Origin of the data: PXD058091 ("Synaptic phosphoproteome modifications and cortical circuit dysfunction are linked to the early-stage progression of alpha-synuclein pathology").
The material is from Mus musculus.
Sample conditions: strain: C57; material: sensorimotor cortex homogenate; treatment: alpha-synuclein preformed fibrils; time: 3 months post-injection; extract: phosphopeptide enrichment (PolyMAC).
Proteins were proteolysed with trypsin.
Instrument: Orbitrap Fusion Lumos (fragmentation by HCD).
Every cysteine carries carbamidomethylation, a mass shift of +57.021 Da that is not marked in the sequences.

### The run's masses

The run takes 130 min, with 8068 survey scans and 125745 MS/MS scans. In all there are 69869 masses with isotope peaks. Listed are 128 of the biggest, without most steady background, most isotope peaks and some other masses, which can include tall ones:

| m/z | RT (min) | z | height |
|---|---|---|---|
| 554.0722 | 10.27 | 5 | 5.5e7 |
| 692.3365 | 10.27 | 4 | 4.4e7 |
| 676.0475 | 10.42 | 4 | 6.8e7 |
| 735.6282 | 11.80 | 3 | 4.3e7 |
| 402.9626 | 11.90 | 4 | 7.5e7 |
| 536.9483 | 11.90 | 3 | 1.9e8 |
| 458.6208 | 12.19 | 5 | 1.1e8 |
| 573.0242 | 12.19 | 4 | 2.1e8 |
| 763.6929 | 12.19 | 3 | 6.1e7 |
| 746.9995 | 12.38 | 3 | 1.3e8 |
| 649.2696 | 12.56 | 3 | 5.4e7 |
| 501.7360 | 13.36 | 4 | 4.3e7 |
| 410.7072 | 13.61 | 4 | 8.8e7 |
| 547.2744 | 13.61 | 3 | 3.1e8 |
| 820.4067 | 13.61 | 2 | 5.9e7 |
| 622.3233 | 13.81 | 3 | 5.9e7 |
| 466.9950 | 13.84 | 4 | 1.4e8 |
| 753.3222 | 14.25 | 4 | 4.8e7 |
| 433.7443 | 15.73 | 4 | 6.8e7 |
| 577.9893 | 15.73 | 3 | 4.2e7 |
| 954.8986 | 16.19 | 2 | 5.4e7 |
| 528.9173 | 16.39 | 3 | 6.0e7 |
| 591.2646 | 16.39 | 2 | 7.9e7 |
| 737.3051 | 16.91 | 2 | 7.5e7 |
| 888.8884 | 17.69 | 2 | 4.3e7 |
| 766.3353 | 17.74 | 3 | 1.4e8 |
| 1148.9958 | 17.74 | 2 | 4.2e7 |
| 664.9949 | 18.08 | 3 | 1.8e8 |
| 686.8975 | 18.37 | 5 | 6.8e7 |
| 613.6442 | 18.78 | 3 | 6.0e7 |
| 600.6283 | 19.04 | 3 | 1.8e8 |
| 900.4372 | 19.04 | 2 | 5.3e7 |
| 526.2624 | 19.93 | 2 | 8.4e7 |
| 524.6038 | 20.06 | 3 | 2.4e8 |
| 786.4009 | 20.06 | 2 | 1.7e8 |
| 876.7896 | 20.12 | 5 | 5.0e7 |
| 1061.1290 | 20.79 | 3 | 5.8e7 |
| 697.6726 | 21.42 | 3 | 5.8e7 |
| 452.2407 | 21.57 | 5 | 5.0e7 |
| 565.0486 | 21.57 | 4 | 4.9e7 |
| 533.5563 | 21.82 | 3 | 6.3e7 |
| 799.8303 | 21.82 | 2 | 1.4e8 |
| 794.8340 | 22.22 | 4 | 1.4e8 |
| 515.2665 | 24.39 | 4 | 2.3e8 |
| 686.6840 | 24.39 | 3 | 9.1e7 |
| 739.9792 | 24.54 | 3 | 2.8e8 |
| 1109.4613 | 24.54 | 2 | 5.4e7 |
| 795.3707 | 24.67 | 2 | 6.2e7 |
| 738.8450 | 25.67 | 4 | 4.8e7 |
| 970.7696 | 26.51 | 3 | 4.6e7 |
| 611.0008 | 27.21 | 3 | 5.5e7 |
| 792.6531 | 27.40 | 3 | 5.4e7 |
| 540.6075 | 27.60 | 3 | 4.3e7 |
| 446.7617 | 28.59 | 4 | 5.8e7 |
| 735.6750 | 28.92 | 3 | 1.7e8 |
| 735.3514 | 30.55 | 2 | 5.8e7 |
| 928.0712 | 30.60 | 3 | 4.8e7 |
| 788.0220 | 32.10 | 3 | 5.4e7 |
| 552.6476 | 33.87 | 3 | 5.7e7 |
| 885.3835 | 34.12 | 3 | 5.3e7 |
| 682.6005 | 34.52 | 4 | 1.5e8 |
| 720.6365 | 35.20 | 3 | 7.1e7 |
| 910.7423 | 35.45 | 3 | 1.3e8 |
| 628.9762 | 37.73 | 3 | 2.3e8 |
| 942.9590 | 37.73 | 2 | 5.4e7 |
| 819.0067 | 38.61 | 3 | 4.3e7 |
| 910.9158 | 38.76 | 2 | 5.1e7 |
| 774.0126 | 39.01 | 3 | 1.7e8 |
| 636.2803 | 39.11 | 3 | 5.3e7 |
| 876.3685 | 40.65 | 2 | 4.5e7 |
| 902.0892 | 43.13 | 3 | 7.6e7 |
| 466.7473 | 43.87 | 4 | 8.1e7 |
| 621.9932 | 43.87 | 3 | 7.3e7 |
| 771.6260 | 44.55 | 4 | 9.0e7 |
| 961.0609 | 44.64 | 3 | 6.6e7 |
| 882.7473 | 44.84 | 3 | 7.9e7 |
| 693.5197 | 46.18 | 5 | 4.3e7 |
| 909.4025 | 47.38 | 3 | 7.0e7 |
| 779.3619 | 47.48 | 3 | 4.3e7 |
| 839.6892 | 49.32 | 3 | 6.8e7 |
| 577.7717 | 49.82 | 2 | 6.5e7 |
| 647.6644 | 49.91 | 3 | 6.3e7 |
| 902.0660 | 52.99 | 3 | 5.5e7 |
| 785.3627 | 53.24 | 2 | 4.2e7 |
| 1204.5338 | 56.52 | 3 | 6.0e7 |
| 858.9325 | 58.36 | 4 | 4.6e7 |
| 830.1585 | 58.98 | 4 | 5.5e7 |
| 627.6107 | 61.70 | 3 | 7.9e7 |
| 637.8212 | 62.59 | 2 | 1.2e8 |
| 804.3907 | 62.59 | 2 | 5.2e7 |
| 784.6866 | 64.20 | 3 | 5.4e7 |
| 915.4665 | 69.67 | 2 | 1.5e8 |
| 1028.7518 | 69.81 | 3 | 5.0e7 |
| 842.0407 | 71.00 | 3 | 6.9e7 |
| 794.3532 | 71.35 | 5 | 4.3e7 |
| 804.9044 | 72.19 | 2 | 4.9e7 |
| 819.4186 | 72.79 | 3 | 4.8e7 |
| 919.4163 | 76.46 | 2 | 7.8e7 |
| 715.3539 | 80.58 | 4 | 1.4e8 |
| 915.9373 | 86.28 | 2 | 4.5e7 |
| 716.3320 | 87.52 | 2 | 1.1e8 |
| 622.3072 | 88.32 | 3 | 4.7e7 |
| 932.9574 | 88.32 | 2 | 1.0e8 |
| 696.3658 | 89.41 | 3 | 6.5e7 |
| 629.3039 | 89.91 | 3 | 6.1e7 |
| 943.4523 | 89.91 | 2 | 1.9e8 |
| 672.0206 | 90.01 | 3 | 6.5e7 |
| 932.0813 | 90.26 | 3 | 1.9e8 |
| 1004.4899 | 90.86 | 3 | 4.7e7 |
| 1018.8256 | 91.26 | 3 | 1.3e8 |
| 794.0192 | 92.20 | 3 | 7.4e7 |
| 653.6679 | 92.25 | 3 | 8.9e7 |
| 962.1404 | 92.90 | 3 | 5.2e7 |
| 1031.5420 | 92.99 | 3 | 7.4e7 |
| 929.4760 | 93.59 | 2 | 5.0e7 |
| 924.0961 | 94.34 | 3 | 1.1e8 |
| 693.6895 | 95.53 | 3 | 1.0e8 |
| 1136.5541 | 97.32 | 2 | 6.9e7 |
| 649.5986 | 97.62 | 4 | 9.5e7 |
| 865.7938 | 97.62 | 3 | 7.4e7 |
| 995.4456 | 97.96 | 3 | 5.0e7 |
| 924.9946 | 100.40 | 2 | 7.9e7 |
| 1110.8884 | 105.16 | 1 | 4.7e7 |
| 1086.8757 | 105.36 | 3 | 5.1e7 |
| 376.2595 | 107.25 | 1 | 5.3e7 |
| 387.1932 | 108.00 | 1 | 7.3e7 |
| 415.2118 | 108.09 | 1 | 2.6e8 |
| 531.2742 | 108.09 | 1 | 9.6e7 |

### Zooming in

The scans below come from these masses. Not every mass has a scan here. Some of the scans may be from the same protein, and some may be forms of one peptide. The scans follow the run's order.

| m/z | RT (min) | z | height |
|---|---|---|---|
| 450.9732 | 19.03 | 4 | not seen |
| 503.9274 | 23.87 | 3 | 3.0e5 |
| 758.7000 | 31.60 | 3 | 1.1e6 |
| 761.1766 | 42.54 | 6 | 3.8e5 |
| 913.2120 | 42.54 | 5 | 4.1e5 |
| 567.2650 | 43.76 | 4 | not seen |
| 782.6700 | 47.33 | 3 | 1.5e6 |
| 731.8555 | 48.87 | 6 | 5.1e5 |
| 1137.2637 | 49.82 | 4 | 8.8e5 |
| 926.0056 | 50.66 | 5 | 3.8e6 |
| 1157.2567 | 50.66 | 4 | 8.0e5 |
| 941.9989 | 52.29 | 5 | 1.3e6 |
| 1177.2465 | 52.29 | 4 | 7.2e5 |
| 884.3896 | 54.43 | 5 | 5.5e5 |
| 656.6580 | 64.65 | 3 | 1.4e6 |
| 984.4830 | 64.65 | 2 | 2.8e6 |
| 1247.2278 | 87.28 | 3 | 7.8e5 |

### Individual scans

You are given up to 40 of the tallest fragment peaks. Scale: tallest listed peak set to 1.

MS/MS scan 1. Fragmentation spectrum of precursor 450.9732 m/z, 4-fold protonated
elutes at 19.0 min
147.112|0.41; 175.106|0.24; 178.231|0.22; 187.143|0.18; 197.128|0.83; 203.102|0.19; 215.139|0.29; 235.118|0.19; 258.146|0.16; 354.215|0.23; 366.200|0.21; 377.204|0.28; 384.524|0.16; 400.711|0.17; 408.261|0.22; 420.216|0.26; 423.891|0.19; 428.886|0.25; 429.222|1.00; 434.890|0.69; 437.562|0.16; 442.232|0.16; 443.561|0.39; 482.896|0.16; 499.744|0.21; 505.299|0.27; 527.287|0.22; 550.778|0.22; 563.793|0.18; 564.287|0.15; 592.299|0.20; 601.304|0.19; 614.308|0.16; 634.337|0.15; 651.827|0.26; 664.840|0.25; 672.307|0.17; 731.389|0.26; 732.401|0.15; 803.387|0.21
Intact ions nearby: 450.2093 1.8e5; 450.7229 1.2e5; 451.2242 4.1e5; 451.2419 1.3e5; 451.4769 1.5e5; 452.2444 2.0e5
Peptide: ELITTKDTS(+79.97)PEKTEK as its M+1 isotope (85%)
Peaks accounted for: 147.112 is y1 | 215.139 is a2 | 377.204 is y3 | 505.299 is y4 | 731.389 is y6 | 366.200 is y6 2+ | 672.307 is y11 2+ | 400.711 is y7-H3PO4 2+ | 258.146 is y2-H2O | 634.337 is y5

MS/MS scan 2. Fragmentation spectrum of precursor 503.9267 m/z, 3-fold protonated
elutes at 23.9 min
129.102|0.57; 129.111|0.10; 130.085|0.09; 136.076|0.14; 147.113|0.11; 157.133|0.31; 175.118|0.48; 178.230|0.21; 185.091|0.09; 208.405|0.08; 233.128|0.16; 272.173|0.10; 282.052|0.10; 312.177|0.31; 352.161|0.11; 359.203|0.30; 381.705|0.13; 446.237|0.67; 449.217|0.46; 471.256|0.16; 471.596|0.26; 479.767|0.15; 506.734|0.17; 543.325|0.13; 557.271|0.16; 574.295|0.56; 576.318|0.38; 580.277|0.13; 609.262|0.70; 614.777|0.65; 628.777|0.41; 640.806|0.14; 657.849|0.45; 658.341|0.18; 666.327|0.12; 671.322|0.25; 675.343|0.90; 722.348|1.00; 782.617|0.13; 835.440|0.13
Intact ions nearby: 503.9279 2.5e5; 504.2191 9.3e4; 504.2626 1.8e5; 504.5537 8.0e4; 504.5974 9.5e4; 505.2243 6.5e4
Peptide: VDHGAEIITQSPSR (99%)
Peaks accounted for: 722.348 is b7 | 675.343 is y6 | 609.262 is b6 | 446.237 is y4 | 574.295 is y5 | 175.118 is y1 | 359.203 is y3 | 557.271 is y5-NH3 | 835.440 is b8 | 352.161 is b3 | 185.091 is int. SP

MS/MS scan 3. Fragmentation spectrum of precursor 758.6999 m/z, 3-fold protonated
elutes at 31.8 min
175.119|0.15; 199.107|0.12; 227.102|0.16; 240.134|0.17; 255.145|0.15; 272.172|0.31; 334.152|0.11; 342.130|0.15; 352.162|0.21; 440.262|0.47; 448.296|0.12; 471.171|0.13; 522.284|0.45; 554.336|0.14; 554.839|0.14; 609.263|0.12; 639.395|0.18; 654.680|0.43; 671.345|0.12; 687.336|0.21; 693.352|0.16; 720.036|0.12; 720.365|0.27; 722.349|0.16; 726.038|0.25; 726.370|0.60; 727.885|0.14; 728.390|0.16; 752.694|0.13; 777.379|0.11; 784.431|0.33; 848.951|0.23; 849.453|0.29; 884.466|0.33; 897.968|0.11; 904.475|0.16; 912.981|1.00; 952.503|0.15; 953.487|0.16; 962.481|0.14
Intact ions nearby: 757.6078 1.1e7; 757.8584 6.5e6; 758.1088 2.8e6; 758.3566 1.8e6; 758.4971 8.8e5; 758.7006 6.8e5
Against scan 2, this peptide measures about 764.32 Da heavier. Shared peaks include that scan's b3, b6, b7 and y1.
Peptide: VDHGAEIITQS(+79.97)PSRSSVASPR (70%); alternatively VDHGAEIIT(+79.97)QSPSRSSVASPR (10%)
Peaks accounted for (best match): 912.981 is y18-H3PO4 2+ | 726.370 is precursor-H3PO4 3+ iso1 | 522.284 is y10 2+ | 884.466 is y17-H3PO4 2+ | 784.431 is y15-H3PO4 2+ | 272.172 is y2 | 849.453 is y16-H3PO4 2+ iso1 | 726.038 is precursor-H3PO4 3+ | 848.951 is y16-H3PO4 2+ | 352.162 is b3 | 687.336 is y19 3+ | 728.390 is y14-H3PO4 2+ iso1 | 722.349 is b7 | 175.119 is y1 | 255.145 is y2-NH3 | 727.885 is y14-H3PO4 2+ | 752.694 is precursor-H2O 3+ | 671.345 is y13-H3PO4 2+ | 609.263 is b6 | 334.152 is b3-H2O

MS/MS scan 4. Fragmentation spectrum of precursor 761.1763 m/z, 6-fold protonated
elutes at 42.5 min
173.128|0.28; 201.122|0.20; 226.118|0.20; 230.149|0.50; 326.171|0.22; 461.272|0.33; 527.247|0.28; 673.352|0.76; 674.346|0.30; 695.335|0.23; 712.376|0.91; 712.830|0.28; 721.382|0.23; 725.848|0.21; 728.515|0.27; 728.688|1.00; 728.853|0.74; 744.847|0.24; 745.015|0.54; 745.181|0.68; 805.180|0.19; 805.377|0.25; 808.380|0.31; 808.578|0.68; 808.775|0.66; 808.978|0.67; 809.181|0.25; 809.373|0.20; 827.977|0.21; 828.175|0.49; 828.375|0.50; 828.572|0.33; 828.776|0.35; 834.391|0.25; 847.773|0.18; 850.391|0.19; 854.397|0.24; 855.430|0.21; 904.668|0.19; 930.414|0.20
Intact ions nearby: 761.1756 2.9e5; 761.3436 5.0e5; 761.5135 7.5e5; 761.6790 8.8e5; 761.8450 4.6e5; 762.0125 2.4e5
Peptide: no confident match

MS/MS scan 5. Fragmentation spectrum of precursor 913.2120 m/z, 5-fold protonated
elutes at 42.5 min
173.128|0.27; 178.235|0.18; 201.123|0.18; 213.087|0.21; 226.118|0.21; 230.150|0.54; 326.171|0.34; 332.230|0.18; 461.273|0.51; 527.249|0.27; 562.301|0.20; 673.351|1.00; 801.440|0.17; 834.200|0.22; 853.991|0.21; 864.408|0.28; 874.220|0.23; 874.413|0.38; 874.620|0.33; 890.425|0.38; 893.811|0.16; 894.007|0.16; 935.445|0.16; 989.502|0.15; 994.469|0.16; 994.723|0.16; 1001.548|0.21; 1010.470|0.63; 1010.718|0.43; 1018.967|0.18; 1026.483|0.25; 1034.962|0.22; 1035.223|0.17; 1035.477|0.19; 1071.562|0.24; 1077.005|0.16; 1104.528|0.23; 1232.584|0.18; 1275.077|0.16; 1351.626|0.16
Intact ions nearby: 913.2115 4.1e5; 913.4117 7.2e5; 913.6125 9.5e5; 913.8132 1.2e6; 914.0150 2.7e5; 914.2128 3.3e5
Peptide: unidentified

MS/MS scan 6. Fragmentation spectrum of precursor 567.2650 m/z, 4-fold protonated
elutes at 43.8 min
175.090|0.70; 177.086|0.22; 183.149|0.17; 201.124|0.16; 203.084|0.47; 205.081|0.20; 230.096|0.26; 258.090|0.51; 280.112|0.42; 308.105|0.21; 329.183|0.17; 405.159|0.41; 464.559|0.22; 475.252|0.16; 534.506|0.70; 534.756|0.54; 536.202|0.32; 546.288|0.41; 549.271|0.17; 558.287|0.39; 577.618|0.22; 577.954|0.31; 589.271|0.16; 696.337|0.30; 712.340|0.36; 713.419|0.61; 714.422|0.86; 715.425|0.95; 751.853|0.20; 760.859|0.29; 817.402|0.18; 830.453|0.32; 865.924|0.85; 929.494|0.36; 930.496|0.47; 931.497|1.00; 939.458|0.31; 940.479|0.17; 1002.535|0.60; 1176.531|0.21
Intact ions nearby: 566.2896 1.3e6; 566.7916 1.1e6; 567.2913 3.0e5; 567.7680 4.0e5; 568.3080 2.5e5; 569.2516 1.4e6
Peptide: MPCFPIESKEEEDKAEQAK (99%)
Peaks accounted for: 865.924 is y15 2+ | 534.506 is y18 4+ | 534.756 is y18 4+ iso1 | 546.288 is y5 | 405.159 is int. PCF | 712.340 is y18 3+ | 536.202 is b4 | 939.458 is y16 2+ | 577.954 is y15 3+ iso1 | 696.337 is y12 2+ | 760.859 is y13 2+ | 464.559 is y12 3+ | 577.618 is y15 3+ | 1176.531 is y10 | 751.853 is y13-H2O 2+ | 817.402 is y14 2+ | 329.183 is y3-NH3 | 475.252 is y4 | 201.124 is y2-NH3

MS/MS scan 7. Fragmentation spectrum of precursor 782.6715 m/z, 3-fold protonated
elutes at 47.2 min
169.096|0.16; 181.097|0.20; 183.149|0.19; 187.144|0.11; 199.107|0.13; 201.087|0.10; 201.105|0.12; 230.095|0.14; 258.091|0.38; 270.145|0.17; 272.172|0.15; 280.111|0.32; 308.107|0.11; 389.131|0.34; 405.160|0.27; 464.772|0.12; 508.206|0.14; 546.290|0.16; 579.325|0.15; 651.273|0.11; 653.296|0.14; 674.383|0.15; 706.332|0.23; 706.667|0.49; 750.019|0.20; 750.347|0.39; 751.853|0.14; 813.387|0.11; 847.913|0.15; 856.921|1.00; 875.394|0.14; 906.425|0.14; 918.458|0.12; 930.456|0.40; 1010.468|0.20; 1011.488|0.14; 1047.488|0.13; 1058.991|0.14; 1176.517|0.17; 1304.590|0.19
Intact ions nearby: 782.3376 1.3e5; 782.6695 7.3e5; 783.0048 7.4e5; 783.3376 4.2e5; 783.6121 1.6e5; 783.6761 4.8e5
Peptide: MPCFPIES(+79.97)KEEEDKAEQAK (99%)
Peaks accounted for: 856.921 is y15-H3PO4 2+ | 930.456 is y16-H3PO4 2+ | 750.347 is precursor-H3PO4 3+ iso1 | 258.091 is int. PC | 389.131 is b3 | 280.111 is int. CF-CO | 405.160 is int. PCF | 1010.468 is y17-H3PO4 2+ | 750.019 is precursor-H3PO4 3+ | 1176.517 is y10 | 546.290 is y5 | 674.383 is y6 | 751.853 is y13-H3PO4 2+ | 875.394 is b7 | 1058.991 is y18-H3PO4 2+ | 653.296 is y16 3+ | 230.095 is int. PC-CO | 1047.488 is y9 | 918.458 is y8 | 201.105 is a2 | 308.107 is int. CF | 201.087 is int. AE

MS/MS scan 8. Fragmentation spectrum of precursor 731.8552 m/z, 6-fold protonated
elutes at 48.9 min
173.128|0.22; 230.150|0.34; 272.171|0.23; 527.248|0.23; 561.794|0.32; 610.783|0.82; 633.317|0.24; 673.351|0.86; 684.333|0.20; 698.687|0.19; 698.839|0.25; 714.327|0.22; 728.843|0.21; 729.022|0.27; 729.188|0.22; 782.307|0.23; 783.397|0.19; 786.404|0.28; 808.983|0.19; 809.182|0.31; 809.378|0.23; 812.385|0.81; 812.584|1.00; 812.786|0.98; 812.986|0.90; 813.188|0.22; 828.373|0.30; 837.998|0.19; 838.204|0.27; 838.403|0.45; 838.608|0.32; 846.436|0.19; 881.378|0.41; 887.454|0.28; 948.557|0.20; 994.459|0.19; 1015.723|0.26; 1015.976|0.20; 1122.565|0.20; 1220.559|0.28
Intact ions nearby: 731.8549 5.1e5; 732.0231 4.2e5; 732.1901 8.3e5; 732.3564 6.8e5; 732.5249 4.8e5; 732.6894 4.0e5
Peptide: VTKPDLVHQEAVDKEESYESSGEHESLTMESLKPDEGKK (60%)
Peaks accounted for: 673.351 is y6 | 729.022 is precursor-NH3 6+ | 173.128 is a2 | 729.188 is precursor-NH3 6+ iso1 | 728.843 is precursor-H2O 6+ | 846.436 is y15 2+

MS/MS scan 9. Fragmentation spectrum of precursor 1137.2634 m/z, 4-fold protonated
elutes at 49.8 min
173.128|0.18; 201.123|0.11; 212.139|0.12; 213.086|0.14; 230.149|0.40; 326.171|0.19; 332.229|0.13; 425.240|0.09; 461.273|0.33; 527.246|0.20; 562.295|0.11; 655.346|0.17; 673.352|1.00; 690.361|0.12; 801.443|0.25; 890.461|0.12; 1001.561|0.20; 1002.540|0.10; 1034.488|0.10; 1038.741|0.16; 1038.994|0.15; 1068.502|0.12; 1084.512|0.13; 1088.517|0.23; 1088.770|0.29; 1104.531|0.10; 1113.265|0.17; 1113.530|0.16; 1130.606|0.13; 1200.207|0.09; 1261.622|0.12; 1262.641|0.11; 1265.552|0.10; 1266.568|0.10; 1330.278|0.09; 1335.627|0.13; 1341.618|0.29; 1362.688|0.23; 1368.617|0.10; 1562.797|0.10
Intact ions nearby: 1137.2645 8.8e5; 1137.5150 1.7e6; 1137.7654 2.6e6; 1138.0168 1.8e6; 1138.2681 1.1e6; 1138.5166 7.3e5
Peptide: VTKPDLVHQEAVDKEES(+79.97)YES(+79.97)SGEHESLTMESLKPDEGKK (20%); alternatively VTKPDLVHQEAVDKEES(+79.97)YESS(+79.97)GEHESLTMESLKPDEGKK (15%); alternatively VTKPDLVHQEAVDKEESYES(+79.97)S(+79.97)GEHESLTMESLKPDEGKK (15%); alternatively VTKPDLVHQEAVDKEES(+79.97)Y(+79.97)ESSGEHESLTMESLKPDEGKK (10%)
Peaks accounted for (best match): 673.352 is y6 | 230.149 is int. TK | 461.273 is y4 | 801.443 is y7 | 1362.688 is y12 | 1001.561 is y9 | 527.246 is int. PDEGK | 326.171 is int. PDL | 173.128 is a2 | 655.346 is y6-H2O | 213.086 is int. PD | 1130.606 is y10 | 332.229 is y3 | 212.139 is int. TK-H2O | 1261.622 is y11 | 562.295 is int. PDLVH | 201.123 is b2 | 1562.797 is y14 | 425.240 is int. PDLV

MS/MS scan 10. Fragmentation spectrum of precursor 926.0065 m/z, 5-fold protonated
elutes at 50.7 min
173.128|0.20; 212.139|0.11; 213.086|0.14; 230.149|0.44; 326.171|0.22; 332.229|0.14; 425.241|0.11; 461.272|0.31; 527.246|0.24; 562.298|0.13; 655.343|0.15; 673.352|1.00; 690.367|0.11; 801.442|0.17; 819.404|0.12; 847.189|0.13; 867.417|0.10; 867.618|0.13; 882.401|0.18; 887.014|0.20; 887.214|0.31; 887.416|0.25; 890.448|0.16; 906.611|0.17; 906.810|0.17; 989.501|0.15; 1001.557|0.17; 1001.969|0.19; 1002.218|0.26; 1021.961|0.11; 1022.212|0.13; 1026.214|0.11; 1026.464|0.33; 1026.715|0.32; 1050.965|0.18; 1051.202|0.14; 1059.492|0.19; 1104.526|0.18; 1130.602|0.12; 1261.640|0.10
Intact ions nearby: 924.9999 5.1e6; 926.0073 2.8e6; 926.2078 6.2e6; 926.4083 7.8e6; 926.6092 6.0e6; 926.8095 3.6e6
Peptide: unassigned

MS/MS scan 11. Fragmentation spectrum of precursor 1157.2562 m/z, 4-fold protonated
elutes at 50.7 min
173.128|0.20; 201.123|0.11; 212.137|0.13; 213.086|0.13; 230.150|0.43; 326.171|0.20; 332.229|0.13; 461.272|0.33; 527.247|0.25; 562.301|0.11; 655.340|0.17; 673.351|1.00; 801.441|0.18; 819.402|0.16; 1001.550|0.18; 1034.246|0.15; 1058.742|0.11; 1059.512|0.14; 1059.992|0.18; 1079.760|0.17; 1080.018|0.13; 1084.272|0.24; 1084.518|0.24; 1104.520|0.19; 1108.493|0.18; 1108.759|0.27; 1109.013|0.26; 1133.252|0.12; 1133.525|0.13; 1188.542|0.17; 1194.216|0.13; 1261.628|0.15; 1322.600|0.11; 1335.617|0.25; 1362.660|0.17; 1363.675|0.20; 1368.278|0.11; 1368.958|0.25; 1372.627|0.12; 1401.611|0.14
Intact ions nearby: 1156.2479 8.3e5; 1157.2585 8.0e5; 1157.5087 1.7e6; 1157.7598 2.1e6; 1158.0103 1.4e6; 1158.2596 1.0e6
Peptide: not identified

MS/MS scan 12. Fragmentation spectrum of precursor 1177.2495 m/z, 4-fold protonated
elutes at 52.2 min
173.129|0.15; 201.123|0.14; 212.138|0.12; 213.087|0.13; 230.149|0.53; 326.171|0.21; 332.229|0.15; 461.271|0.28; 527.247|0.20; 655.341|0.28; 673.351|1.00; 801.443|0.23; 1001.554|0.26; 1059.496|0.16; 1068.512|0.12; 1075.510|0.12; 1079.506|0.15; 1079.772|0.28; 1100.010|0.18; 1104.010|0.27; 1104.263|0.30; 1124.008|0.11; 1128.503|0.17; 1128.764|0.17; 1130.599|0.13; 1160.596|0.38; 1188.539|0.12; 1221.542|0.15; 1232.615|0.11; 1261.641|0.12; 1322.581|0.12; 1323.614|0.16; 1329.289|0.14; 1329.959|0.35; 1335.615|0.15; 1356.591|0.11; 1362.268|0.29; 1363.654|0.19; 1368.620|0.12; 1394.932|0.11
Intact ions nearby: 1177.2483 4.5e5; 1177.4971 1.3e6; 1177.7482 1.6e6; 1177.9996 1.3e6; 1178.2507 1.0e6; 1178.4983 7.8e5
Peptide: no confident match

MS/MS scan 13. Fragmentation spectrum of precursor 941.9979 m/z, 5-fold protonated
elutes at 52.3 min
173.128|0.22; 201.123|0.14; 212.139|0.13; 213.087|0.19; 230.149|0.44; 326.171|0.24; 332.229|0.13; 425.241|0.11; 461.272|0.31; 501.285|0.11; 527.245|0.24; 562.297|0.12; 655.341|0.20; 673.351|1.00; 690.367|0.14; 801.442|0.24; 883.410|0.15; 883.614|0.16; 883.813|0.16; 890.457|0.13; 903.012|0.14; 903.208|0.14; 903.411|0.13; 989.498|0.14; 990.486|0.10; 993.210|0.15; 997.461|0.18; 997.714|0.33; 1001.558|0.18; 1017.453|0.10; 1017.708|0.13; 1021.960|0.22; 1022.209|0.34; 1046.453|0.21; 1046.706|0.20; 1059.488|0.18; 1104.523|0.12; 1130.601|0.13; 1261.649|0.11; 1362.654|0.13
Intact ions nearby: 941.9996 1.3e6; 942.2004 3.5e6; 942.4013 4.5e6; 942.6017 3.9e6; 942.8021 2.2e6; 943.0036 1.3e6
Peptide: unidentified

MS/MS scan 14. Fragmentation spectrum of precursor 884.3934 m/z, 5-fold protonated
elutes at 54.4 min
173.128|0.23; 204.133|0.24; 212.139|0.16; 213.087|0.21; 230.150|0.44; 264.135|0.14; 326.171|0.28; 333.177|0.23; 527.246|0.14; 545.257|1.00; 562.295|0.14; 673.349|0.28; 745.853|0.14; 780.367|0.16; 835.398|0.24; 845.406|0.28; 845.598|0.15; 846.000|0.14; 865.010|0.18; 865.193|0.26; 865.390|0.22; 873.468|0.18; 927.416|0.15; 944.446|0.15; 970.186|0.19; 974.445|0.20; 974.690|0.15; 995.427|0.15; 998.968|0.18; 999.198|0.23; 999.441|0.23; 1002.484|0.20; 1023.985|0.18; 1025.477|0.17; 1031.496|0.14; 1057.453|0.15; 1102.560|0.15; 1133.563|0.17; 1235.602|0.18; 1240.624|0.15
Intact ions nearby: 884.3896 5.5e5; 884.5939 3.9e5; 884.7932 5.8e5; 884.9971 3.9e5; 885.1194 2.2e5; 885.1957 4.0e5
Peptide: no reliable match

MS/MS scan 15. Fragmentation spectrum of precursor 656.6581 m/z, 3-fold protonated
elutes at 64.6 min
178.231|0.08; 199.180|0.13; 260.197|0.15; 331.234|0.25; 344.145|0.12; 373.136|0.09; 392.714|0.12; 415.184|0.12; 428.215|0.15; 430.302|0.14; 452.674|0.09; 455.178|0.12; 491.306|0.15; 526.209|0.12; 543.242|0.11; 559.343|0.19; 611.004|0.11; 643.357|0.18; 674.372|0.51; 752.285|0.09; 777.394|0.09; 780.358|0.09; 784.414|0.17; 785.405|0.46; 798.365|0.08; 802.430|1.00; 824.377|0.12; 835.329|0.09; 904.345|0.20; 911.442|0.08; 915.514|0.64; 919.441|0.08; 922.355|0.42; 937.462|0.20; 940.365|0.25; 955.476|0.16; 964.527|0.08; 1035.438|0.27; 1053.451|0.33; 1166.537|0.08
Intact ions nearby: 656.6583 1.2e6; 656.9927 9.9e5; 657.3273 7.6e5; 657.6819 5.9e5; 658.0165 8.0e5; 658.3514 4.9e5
Peptide: KETS(+79.97)PETSLIQDEVALK (85%); alternatively KET(+79.97)SPETSLIQDEVALK (10%)
Peaks accounted for (best match): 802.430 is y7 | 915.514 is y8 | 674.372 is y6 | 785.405 is y7-NH3 | 922.355 is b8-H2O | 1053.451 is b9 | 1035.438 is b9-H2O | 331.234 is y3 | 940.365 is b8 | 559.343 is y5 | 784.414 is y7-H2O | 955.476 is b9-H3PO4 | 428.215 is b4-H3PO4 | 260.197 is y2 | 430.302 is y4 | 415.184 is int. PETS | 392.714 is y7-H2O 2+ | 344.145 is int. DEV | 752.285 is b6 | 835.329 is b7-H2O | 373.136 is int. QDE | 1166.537 is b10

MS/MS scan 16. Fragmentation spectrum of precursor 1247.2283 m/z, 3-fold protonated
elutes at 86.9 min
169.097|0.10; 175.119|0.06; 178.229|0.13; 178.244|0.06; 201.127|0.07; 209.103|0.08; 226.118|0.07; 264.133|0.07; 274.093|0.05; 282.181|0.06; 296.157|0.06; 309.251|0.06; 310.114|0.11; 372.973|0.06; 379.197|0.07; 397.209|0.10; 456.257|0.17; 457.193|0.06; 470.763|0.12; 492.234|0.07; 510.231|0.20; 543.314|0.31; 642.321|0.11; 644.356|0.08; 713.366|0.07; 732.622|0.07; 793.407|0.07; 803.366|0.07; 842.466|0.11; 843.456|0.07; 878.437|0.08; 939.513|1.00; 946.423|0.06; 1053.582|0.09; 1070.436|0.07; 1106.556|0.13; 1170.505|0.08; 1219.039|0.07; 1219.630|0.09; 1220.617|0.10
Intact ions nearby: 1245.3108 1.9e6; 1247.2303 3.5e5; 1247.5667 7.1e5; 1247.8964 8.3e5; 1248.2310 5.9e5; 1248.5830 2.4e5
Peptide: GHDLSPLASDILTNTSGSM(+15.99)DEGDDY(+79.97)LPPTTPAVEK (35%); alternatively GHDLSPLASDILTNTS(+79.97)GSM(+15.99)DEGDDYLPPTTPAVEK (20%); alternatively GHDLSPLASDILTNTSGS(+79.97)M(+15.99)DEGDDYLPPTTPAVEK (20%); alternatively GHDLSPLASDILTNT(+79.97)SGSM(+15.99)DEGDDYLPPTTPAVEK (10%)
Peaks accounted for (best match): 939.513 is y9 | 543.314 is y5 | 510.231 is b5 | 1106.556 is b11 | 310.114 is b3 | 842.466 is y8 | 397.209 is int. PPTT | 169.097 is int. PA | 1219.630 is b12 | 644.356 is y6 | 878.437 is b9 | 282.181 is int. PLA

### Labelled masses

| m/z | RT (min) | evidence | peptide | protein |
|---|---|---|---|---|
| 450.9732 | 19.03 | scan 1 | ELITTKDTS(+79.97)PEKTEK as its M+1 isotope | Map2 |
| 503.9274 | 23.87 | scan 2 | VDHGAEIITQSPSR | Map2 |
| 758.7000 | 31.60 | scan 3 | VDHGAEIITQS(+79.97)PSRSSVASPR (site uncertain) | Map2 |
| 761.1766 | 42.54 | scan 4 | unknown | - |
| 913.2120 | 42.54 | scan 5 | unknown | - |
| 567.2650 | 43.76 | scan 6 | MPCFPIESKEEEDKAEQAK | Map2 |
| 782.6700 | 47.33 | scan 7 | MPCFPIES(+79.97)KEEEDKAEQAK | Map2 |
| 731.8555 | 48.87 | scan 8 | VTKPDLVHQEAVDKEESYESSGEHESLTMESLKPDEGKK (uncertain) | Map2, if the peptide is right |
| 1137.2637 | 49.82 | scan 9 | VTKPDLVHQEAVDKEES(+79.97)YES(+79.97)SGEHESLTMESLKPDEGKK (only a guess) | Map2, if the peptide is right |
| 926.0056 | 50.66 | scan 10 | unknown | - |
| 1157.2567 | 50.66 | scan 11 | unknown | - |
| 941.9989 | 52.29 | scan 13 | unknown | - |
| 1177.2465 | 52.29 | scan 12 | unknown | - |
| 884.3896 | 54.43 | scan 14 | unknown | - |
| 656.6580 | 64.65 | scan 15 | KETS(+79.97)PETSLIQDEVALK (site uncertain) | Map2 |
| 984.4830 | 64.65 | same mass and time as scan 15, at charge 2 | KETS(+79.97)PETSLIQDEVALK (site uncertain) | Map2 |
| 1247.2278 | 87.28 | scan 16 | GHDLSPLASDILTNTSGSM(+15.99)DEGDDY(+79.97)LPPTTPAVEK (only a guess) | Map2, if the peptide is right |

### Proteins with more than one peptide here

- Scans 1, 2, 3, 6, 7 and 15: 5 peptides of Microtubule-associated protein 2 (Map2, P20357). These scans cover residues 757-775, 1005-1019, 1158-1174 and 1773-1793 of its 1828 residues. Scans 8, 9 and 16 may belong here too.